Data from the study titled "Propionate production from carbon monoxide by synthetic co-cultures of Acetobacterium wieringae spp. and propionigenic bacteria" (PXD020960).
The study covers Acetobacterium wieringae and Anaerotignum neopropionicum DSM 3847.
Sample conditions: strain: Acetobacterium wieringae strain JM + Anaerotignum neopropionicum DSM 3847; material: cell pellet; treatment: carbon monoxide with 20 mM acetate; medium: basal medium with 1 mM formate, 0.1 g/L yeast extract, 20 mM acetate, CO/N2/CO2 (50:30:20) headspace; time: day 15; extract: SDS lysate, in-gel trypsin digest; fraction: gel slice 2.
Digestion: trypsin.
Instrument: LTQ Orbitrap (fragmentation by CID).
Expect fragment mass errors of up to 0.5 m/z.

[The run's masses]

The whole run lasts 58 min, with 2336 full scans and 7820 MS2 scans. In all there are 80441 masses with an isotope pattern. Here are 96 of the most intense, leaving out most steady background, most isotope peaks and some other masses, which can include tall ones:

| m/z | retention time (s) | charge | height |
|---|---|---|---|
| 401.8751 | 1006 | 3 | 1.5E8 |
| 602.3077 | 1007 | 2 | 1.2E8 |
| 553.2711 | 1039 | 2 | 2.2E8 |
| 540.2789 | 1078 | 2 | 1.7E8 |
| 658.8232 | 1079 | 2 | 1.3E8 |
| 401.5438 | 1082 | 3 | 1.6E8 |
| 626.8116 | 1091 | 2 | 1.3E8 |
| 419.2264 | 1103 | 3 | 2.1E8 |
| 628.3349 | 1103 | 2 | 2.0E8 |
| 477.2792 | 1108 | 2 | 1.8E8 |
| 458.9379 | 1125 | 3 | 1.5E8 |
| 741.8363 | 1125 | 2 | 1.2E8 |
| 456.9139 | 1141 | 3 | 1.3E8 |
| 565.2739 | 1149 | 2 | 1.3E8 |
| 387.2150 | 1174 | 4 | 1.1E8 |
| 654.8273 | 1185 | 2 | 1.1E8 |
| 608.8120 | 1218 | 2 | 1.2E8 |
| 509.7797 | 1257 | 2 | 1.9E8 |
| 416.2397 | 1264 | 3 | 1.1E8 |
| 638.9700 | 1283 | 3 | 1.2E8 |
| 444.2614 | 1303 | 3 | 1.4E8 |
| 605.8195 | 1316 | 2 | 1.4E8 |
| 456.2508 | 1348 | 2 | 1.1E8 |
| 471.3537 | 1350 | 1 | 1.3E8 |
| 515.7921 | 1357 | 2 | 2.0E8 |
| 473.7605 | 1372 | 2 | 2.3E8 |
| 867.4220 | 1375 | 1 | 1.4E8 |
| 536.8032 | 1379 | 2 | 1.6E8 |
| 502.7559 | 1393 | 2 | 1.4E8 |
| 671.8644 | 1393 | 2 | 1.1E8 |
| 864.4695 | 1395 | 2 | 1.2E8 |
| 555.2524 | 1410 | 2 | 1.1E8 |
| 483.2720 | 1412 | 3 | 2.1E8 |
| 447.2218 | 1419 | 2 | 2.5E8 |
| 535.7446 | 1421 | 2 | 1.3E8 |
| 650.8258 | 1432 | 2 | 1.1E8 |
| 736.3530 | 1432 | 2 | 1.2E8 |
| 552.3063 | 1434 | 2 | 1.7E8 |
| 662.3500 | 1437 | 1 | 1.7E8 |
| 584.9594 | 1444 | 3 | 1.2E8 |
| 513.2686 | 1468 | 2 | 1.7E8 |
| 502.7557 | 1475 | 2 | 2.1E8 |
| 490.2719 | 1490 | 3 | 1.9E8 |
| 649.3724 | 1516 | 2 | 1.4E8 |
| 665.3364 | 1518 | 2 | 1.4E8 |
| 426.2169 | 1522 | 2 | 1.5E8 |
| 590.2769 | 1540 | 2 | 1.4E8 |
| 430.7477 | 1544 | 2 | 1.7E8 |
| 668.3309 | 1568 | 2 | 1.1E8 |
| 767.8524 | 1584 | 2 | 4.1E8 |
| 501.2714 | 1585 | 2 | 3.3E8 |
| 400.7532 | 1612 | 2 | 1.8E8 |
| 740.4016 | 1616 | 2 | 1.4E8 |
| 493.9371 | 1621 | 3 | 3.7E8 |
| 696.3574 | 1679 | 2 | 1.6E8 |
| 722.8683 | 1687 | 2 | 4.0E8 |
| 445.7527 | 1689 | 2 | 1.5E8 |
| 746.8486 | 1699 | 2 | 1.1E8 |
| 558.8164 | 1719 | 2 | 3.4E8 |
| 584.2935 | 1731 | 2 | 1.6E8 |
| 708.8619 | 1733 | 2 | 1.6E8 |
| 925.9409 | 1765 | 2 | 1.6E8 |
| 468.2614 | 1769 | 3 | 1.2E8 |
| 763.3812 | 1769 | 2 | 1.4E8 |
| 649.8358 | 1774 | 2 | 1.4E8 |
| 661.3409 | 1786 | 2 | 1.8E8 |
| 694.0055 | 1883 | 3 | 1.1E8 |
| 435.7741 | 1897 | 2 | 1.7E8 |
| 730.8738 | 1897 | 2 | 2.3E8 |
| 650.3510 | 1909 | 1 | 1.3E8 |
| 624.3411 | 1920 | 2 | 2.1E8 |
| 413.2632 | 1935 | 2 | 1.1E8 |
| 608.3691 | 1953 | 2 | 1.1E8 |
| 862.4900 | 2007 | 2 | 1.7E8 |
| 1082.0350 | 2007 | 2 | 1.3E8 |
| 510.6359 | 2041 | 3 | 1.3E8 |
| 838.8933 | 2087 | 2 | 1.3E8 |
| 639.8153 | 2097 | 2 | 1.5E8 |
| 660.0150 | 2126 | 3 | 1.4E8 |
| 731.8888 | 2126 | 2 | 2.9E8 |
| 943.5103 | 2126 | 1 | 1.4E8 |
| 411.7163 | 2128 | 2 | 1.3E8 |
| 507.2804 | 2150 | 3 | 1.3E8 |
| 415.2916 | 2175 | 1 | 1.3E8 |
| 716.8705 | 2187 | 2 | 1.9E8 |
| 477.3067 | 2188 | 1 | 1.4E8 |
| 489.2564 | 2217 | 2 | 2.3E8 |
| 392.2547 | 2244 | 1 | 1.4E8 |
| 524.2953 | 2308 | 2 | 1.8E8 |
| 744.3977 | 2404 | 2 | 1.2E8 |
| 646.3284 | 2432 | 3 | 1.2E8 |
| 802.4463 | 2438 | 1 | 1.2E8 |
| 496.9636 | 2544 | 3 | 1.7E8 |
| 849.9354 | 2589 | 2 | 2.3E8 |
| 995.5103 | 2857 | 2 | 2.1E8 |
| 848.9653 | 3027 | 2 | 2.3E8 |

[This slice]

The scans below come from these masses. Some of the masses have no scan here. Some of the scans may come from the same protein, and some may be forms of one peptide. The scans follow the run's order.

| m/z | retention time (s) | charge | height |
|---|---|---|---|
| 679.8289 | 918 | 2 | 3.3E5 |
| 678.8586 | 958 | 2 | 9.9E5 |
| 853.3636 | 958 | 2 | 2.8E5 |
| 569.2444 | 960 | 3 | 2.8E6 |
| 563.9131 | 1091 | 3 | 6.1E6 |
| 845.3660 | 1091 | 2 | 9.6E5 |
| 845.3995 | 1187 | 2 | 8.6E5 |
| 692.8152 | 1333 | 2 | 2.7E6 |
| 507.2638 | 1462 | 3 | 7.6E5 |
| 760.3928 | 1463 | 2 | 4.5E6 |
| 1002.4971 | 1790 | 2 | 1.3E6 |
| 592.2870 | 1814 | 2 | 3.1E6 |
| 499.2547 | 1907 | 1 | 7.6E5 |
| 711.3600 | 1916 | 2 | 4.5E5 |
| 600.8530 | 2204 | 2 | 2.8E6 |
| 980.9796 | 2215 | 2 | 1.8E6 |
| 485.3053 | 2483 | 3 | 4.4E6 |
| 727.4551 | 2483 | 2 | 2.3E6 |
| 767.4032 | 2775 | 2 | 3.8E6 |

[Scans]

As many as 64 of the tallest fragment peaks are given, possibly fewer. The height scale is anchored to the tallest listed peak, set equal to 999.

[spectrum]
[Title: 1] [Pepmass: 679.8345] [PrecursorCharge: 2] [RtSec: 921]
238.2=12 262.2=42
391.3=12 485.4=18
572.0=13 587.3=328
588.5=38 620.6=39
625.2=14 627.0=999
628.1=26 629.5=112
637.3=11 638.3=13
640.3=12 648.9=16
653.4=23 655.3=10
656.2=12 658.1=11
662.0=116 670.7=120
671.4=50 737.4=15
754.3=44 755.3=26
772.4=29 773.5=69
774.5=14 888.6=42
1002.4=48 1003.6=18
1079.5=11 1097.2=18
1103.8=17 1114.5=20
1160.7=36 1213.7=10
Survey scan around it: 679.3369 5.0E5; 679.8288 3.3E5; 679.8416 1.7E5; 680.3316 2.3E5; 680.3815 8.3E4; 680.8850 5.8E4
Likeliest peptide: TPGTNDSVPVESR [almost certain, 99%]
Protein: Surface layer protein B (FXB42_10210, A0A5D0WK48, Acetobacterium wieringae)
Fragment matches: y2 at 262.2 | y5 at 587.3 | y7 at 773.5 | y8 at 888.6 | y9 at 1002.4 | y11 at 1160.7 | y12²⁺ at 629.5 | b8 at 772.4 | y12-H2O²⁺ at 620.6 | b8-H2O at 754.3 | precursor-H2O²⁺ at 670.7 | y5+i at 588.5 | y7+i at 774.5 | y9+i at 1003.6

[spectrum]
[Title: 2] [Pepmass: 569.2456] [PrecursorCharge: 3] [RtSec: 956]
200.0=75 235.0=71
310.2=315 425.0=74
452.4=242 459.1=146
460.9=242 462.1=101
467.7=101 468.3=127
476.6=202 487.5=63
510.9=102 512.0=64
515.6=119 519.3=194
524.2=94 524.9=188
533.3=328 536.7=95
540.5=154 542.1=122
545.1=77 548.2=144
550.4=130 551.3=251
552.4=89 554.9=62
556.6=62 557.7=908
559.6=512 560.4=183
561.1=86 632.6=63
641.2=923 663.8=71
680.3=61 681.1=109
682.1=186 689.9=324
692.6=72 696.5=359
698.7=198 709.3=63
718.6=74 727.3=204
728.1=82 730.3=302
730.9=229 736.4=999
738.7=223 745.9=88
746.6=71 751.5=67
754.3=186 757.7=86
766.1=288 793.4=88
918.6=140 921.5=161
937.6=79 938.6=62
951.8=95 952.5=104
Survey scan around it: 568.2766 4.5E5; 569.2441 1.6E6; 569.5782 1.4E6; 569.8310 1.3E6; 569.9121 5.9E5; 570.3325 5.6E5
Likeliest peptide: SM[+15.9949]SDKADSNLTDDYK [almost certain, 99%]
Protein: adenosylhomocysteine nucleosidase (FXB42_12430, A0A5D0WLG1, Acetobacterium wieringae)
Fragment matches: y2 at 310.2 | y3 at 425.0 | y5 at 641.2 | y6 at 754.3 | y13²⁺ at 736.4 | b2 at 235.0 | b7 at 751.5 | b9 at 952.5 | b9²⁺ at 476.6 | b10²⁺ at 533.3 | b13²⁺ at 698.7 | b5-NH3 at 548.2 | b9-H2O²⁺ at 467.7 | b13-H2O²⁺ at 689.9 | y14³⁺ or y4 at 540.5

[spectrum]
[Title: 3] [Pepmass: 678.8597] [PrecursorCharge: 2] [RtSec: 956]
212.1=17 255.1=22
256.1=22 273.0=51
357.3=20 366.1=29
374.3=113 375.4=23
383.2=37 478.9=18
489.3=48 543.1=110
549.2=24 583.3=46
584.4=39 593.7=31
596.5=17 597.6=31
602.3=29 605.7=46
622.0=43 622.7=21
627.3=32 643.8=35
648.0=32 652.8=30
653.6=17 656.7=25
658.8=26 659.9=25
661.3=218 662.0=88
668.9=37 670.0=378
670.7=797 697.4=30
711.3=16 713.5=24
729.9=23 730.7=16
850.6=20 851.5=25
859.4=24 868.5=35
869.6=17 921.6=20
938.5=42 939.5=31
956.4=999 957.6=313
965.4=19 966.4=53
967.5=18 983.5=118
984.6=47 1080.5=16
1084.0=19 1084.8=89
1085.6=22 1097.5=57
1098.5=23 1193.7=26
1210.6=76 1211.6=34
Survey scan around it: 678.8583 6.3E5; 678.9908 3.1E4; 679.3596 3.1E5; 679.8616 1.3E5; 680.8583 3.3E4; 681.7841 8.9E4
Likeliest peptide: NGTKPEQIDNLK [almost certain, 99%]
Protein: Phospho-2-dehydro-3-deoxyheptonate aldolase (aroF, A0A136WFW4, Anaerotignum neopropionicum)
Fragment matches: y3 at 374.3 | y4 at 489.3 | y5 at 602.3 | y7 at 859.4 | y8 at 956.4 | y9 at 1084.8 | y9²⁺ at 543.1 | y11²⁺ at 622.0 | b3 at 273.0 | b6 at 627.3 | b8 at 868.5 | b9 at 983.5 | b10 at 1097.5 | b11 at 1210.6 | y6-NH3 at 713.5 | y8-H2O at 938.5 | b3-H2O at 255.1 | b4-H2O at 383.2 | b8-NH3 at 851.5 | b9-NH3 at 966.4 | b10-NH3 at 1080.5 | b11-NH3 at 1193.7 | precursor-H2O²⁺ at 670.0 | y3+i at 375.4 | b8+i at 869.6 | y8+i at 957.6 | b9-NH3+i at 967.5 | b9+i at 984.6 | y9+i at 1085.6 | b10+i at 1098.5 | b11+i at 1211.6

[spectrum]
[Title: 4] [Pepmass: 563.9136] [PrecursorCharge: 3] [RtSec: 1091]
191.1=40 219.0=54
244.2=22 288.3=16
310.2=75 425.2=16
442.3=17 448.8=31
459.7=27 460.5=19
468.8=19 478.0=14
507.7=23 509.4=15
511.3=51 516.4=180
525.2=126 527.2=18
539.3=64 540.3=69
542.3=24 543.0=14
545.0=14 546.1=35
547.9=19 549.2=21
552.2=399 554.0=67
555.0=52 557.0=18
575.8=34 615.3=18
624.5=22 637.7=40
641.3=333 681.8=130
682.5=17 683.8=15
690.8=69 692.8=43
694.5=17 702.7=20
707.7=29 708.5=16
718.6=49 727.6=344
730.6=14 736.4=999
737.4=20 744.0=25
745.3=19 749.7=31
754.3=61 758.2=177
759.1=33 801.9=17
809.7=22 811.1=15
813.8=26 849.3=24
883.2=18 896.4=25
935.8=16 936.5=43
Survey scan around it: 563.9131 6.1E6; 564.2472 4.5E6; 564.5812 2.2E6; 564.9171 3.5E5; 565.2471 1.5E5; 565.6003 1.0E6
Relative to scan 2, the neutral mass is about 16.00 Da lighter. The peaks in common include that scan's y2, y5, y6 and y13²⁺. Moved by the same mass, divided by the ion's charge: that scan's b2 to 219.0, b9 to 936.5, b10²⁺ to 525.2, b13²⁺ to 690.8.
Likeliest peptide: SMSDKADSNLTDDYK [almost certain, 99%]
Protein: adenosylhomocysteine nucleosidase (FXB42_12430, A0A5D0WLG1, Acetobacterium wieringae)
Fragment matches: y2 at 310.2 | y4 at 540.3 | y5 at 641.3 | y6 at 754.3 | y12²⁺ at 692.8 | y13²⁺ at 736.4 | b2 at 219.0 | b5 at 549.2 | b9 at 936.5 | b10²⁺ at 525.2 | b11²⁺ at 575.8 | b13²⁺ at 690.8 | y13-H2O²⁺ at 727.6 | b10-H2O²⁺ at 516.4 | b13-H2O²⁺ at 681.8 | a2 at 191.1

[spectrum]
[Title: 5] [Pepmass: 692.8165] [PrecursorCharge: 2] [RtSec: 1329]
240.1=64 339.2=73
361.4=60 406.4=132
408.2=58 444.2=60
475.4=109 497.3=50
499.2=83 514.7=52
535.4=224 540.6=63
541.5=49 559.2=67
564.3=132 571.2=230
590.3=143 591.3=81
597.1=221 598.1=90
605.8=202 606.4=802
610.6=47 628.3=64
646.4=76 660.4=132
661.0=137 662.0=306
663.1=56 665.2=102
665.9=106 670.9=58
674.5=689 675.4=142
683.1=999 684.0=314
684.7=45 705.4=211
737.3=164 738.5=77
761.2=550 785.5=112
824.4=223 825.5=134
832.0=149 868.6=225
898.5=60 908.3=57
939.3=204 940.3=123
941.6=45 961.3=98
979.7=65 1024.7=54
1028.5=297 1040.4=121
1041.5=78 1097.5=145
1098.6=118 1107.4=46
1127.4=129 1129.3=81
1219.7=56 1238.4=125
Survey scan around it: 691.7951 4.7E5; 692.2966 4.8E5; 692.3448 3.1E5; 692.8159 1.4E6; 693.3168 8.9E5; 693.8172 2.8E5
Likeliest peptide: EQVC[+57.0215]YVAEC[+57.0215]VK [almost certain, 99%]
Protein: Phospho-2-dehydro-3-deoxyheptonate aldolase (aroF, A0A136WFW4, Anaerotignum neopropionicum)
Fragment matches: y3 at 406.4 | y4 at 535.4 | y5 at 606.4 | y6 at 705.4 | y7 at 868.6 | y8 at 1028.5 | y9²⁺ at 564.3 | b8 at 979.7 | b2-H2O at 240.1 | b3-H2O at 339.2

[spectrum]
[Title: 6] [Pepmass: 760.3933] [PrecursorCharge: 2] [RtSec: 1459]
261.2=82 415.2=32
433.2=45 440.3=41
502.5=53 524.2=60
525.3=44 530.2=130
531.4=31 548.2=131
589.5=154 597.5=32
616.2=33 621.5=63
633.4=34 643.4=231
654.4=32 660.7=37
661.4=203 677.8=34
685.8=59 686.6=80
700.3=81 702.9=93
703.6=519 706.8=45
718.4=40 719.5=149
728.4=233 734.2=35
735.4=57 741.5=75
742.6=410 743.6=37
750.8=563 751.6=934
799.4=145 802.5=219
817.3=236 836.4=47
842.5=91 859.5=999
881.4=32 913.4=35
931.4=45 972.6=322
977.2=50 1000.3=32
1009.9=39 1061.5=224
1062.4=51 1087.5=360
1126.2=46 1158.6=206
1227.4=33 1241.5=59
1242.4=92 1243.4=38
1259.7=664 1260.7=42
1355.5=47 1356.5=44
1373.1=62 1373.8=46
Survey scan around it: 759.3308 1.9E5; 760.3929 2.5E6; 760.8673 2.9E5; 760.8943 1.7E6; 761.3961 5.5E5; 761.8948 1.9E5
Likeliest peptide: IM[+15.9949]TADLGVNSNQLK [almost certain, 99%]
Protein: adenosylhomocysteine nucleosidase (FXB42_12430, A0A5D0WLG1, Acetobacterium wieringae)
Fragment matches: y4 at 502.5 | y5 at 589.5 | y6 at 703.6 | y7 at 802.5 | y8 at 859.5 | y9 at 972.6 | y10 at 1087.5 | y11 at 1158.6 | y12 at 1259.7 | b2 at 261.2 | b4 at 433.2 | b5 at 548.2 | b6 at 661.4 | b7 at 718.4 | b8 at 817.3 | b9 at 931.4 | y8-NH3 at 842.5 | y12-H2O at 1241.5 | b4-H2O at 415.2 | b5-H2O at 530.2 | b6-H2O at 643.4 | b7-H2O at 700.3 | b8-H2O at 799.4 | b9-H2O at 913.4 | b12-H2O at 1242.4 | a6 at 633.4 | precursor-H2O²⁺ at 751.6 | b12-H2O+i at 1243.4

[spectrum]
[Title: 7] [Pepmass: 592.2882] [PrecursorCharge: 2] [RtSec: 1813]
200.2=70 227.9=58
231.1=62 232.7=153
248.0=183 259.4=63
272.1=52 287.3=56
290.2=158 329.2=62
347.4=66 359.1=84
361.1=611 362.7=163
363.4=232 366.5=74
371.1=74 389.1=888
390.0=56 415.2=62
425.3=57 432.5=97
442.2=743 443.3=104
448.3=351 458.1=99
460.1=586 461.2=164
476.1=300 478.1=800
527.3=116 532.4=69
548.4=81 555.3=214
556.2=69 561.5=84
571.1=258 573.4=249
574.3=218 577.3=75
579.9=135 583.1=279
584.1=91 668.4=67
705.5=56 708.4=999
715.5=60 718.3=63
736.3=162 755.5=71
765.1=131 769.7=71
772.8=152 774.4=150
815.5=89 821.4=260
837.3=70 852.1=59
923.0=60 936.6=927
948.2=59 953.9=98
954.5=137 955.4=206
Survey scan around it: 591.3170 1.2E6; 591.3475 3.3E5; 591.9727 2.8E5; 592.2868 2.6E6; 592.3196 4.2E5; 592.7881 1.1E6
Likeliest peptide: SC[+57.0215]DILFTEAK [almost certain, 99%]
Protein: Lactaldehyde reductase (fucO, A0A136WF12, Anaerotignum neopropionicum)
Fragment matches: y4 at 448.3 | y6 at 708.4 | y7 at 821.4 | y8 at 936.6 | b2 at 248.0 | b4 at 476.1 | b6 at 736.3 | b7 at 837.3 | y2-H2O at 200.2 | y3-H2O at 329.2 | y5-H2O at 577.3 | b4-H2O at 458.1 | b5-H2O at 571.1 | b6-H2O at 718.3 | b8-H2O at 948.2 | precursor-H2O²⁺ at 583.1

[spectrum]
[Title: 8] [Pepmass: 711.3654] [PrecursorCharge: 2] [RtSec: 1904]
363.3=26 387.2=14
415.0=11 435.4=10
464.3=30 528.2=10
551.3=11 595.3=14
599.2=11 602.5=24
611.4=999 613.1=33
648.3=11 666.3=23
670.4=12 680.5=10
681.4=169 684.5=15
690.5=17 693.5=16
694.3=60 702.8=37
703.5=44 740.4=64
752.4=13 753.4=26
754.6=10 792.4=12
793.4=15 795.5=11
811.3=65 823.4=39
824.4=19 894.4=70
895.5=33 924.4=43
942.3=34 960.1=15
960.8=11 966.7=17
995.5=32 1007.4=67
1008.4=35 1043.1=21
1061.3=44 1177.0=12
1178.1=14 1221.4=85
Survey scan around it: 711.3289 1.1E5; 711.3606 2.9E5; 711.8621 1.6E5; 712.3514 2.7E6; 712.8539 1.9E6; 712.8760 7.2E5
Likeliest peptide: MIGIIAAM[+15.9949]DSEVR [highly likely, 90%]
Protein: adenosylhomocysteine nucleosidase (FXB42_12430, A0A5D0WLG1, Acetobacterium wieringae)
Fragment matches: y7 at 823.4 | y8 at 894.4 | y9 at 1007.4 | y7+i at 824.4 | y8+i at 895.5 | y9+i at 1008.4

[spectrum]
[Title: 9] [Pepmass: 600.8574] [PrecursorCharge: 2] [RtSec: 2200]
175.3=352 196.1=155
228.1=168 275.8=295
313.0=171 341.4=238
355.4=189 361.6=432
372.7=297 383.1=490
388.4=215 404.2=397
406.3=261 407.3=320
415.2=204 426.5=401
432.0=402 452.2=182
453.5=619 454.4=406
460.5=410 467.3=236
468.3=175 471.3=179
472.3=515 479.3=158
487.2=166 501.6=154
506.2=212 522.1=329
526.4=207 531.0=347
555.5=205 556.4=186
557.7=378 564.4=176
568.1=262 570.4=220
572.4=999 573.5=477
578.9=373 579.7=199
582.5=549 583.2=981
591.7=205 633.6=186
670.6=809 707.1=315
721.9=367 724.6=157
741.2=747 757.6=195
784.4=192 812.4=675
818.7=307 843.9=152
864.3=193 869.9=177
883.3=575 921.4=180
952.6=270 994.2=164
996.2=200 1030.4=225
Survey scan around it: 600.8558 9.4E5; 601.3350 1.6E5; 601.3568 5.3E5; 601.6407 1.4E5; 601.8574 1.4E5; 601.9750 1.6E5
Likeliest peptide: IGFAAAPLEIAK [almost certain, 98%]
Protein: Aminotransferase (CLNEO_19270, A0A136WDD1, Anaerotignum neopropionicum)
Fragment matches: y6 at 670.6 | y8 at 812.4 | y9 at 883.3 | y10 at 1030.4 | b6 at 531.0 | y4 or b5 at 460.5 | y7 or b8 at 741.2 | precursor-H2O²⁺ at 591.7

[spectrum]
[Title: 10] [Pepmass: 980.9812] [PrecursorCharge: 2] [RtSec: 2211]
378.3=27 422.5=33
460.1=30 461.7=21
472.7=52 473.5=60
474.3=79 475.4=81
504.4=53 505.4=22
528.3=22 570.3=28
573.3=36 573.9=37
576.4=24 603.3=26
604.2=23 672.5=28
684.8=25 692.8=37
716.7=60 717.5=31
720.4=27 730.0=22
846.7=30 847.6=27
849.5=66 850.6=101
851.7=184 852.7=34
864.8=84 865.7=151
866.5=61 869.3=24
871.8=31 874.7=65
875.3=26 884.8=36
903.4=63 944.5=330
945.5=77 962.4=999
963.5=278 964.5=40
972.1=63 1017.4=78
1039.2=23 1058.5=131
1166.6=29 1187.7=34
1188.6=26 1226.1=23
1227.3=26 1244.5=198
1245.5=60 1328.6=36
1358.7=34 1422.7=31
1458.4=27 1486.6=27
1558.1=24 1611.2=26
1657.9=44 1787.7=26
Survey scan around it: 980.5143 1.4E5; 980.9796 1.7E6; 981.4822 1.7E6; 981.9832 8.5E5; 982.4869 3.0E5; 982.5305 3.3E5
Likeliest peptide: VLFDEIGENPDVETVER [almost certain, 99%]
Protein: Lactaldehyde reductase (fucO, A0A136WF12, Anaerotignum neopropionicum)
Fragment matches: y4 at 504.4 | y8 at 944.5 | y9 at 1058.5 | y10 at 1187.7 | y11 at 1244.5 | b4 at 475.4 | b8 at 903.4 | b9 at 1017.4 | b12 at 1328.6 | b15 at 1657.9 | a5 at 576.4 | precursor-H2O²⁺ at 972.1 | y4+i at 505.4 | y8+i at 945.5 | y10+i at 1188.6 | y11+i at 1245.5

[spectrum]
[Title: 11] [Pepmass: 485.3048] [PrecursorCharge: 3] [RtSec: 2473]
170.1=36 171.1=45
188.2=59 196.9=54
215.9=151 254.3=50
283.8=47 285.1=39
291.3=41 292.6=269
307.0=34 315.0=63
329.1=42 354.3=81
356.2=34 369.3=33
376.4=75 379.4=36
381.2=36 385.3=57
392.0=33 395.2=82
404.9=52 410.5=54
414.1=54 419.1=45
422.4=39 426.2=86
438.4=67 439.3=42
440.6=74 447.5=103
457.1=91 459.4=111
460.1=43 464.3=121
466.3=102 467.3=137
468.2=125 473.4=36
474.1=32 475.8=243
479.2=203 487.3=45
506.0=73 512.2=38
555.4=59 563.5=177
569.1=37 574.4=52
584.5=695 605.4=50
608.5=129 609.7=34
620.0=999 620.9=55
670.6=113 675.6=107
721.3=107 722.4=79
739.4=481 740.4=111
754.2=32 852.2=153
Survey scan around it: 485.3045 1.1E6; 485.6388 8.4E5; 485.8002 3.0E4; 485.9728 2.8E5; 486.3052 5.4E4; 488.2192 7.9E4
Likeliest peptide: NTLDLSIIPVLKK [almost certain, 99%]
Protein: Phospho-2-dehydro-3-deoxyheptonate aldolase (aroF, A0A136WFW4, Anaerotignum neopropionicum)
Fragment matches: y4 at 487.3 | y5 at 584.5 | y5²⁺ at 292.6 | y9²⁺ at 506.0 | y10²⁺ at 563.5 | y11²⁺ at 620.0 | y12²⁺ at 670.6 | y12³⁺ at 447.5 | b3 at 329.1 | b4-H2O at 426.2 | b7-H2O at 739.4 | b7-H2O+i at 740.4

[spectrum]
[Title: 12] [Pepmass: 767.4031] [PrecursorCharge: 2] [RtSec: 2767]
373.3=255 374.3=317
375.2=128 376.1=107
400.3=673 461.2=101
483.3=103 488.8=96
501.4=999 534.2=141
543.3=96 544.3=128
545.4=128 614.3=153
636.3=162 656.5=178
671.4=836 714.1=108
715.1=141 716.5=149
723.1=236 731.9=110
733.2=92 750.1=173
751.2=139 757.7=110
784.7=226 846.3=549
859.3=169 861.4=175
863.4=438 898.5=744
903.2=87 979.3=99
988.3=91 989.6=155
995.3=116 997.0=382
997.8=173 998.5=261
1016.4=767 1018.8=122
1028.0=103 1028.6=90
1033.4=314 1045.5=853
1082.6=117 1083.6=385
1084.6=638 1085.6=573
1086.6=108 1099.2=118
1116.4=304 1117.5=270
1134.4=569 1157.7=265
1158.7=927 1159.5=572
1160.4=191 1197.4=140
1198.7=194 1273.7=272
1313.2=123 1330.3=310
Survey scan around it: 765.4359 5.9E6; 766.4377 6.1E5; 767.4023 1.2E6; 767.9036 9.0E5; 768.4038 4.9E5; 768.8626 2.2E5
Likeliest peptide: MEDLFNLGITPVGK [almost certain, 99%]
Protein: Fe(3+)-citrate-binding protein YfmC (yfmC_3, A0A136WB83, Anaerotignum neopropionicum)
Fragment matches: y4 at 400.3 | y5 at 501.4 | y6 at 614.3 | y7 at 671.4 | y8 at 784.7 | y9 at 898.5 | y10 at 1045.5 | y11 at 1158.7 | y12 at 1273.7 | b5 at 636.3 | b6 at 750.1 | b7 at 863.4 | b9 at 1033.4 | b10 at 1134.4 | y5-H2O at 483.3 | y10-NH3 at 1028.6 | b6-NH3 at 733.2 | b10-H2O at 1116.4 | a4 at 461.2 | y11+i at 1159.5

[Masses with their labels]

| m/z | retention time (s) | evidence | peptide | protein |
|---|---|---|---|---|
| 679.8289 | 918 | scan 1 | TPGTNDSVPVESR | Surface layer protein B (A0A5D0WK48) |
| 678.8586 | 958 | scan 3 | NGTKPEQIDNLK | aroF |
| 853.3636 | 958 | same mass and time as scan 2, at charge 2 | SM[+15.9949]SDKADSNLTDDYK | adenosylhomocysteine nucleosidase (A0A5D0WLG1) |
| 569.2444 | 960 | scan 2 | SM[+15.9949]SDKADSNLTDDYK | adenosylhomocysteine nucleosidase (A0A5D0WLG1) |
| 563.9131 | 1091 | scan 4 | SMSDKADSNLTDDYK | adenosylhomocysteine nucleosidase (A0A5D0WLG1) |
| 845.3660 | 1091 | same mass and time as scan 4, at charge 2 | SMSDKADSNLTDDYK | adenosylhomocysteine nucleosidase (A0A5D0WLG1) |
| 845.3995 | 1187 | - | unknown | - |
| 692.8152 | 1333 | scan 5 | EQVC[+57.0215]YVAEC[+57.0215]VK | aroF |
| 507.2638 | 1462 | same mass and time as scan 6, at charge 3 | IM[+15.9949]TADLGVNSNQLK | adenosylhomocysteine nucleosidase (A0A5D0WLG1) |
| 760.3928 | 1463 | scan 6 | IM[+15.9949]TADLGVNSNQLK | adenosylhomocysteine nucleosidase (A0A5D0WLG1) |
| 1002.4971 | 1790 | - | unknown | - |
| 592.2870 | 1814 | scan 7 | SC[+57.0215]DILFTEAK | fucO |
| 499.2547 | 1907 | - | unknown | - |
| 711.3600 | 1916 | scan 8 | MIGIIAAM[+15.9949]DSEVR | adenosylhomocysteine nucleosidase (A0A5D0WLG1) |
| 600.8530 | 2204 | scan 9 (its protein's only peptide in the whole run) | IGFAAAPLEIAK | Aminotransferase (A0A136WDD1) (rests on one peptide) |
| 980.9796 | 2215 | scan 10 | VLFDEIGENPDVETVER | fucO |
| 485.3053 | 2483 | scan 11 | NTLDLSIIPVLKK | aroF |
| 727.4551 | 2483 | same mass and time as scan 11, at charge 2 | NTLDLSIIPVLKK | aroF |
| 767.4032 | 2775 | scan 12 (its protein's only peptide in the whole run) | MEDLFNLGITPVGK | Fe(3+)-citrate-binding protein YfmC (A0A136WB83) (rests on one peptide) |

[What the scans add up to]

- Scans 2, 4, 6 and 8: 3 peptides of adenosylhomocysteine nucleosidase (FXB42_12430, A0A5D0WLG1, Acetobacterium wieringae). These scans cover residues 1-13, 145-158 and 193-207 of its 231 residues.
- Scans 3, 5 and 11: 3 peptides of Phospho-2-dehydro-3-deoxyheptonate aldolase (aroF, A0A136WFW4, Anaerotignum neopropionicum). These scans cover residues 7-18, 108-118 and 247-259 of its 337 residues.
- Scans 7 and 10: 2 peptides of Lactaldehyde reductase (fucO, A0A136WF12, Anaerotignum neopropionicum). These scans cover residues 63-79 and 117-126 of its 367 residues.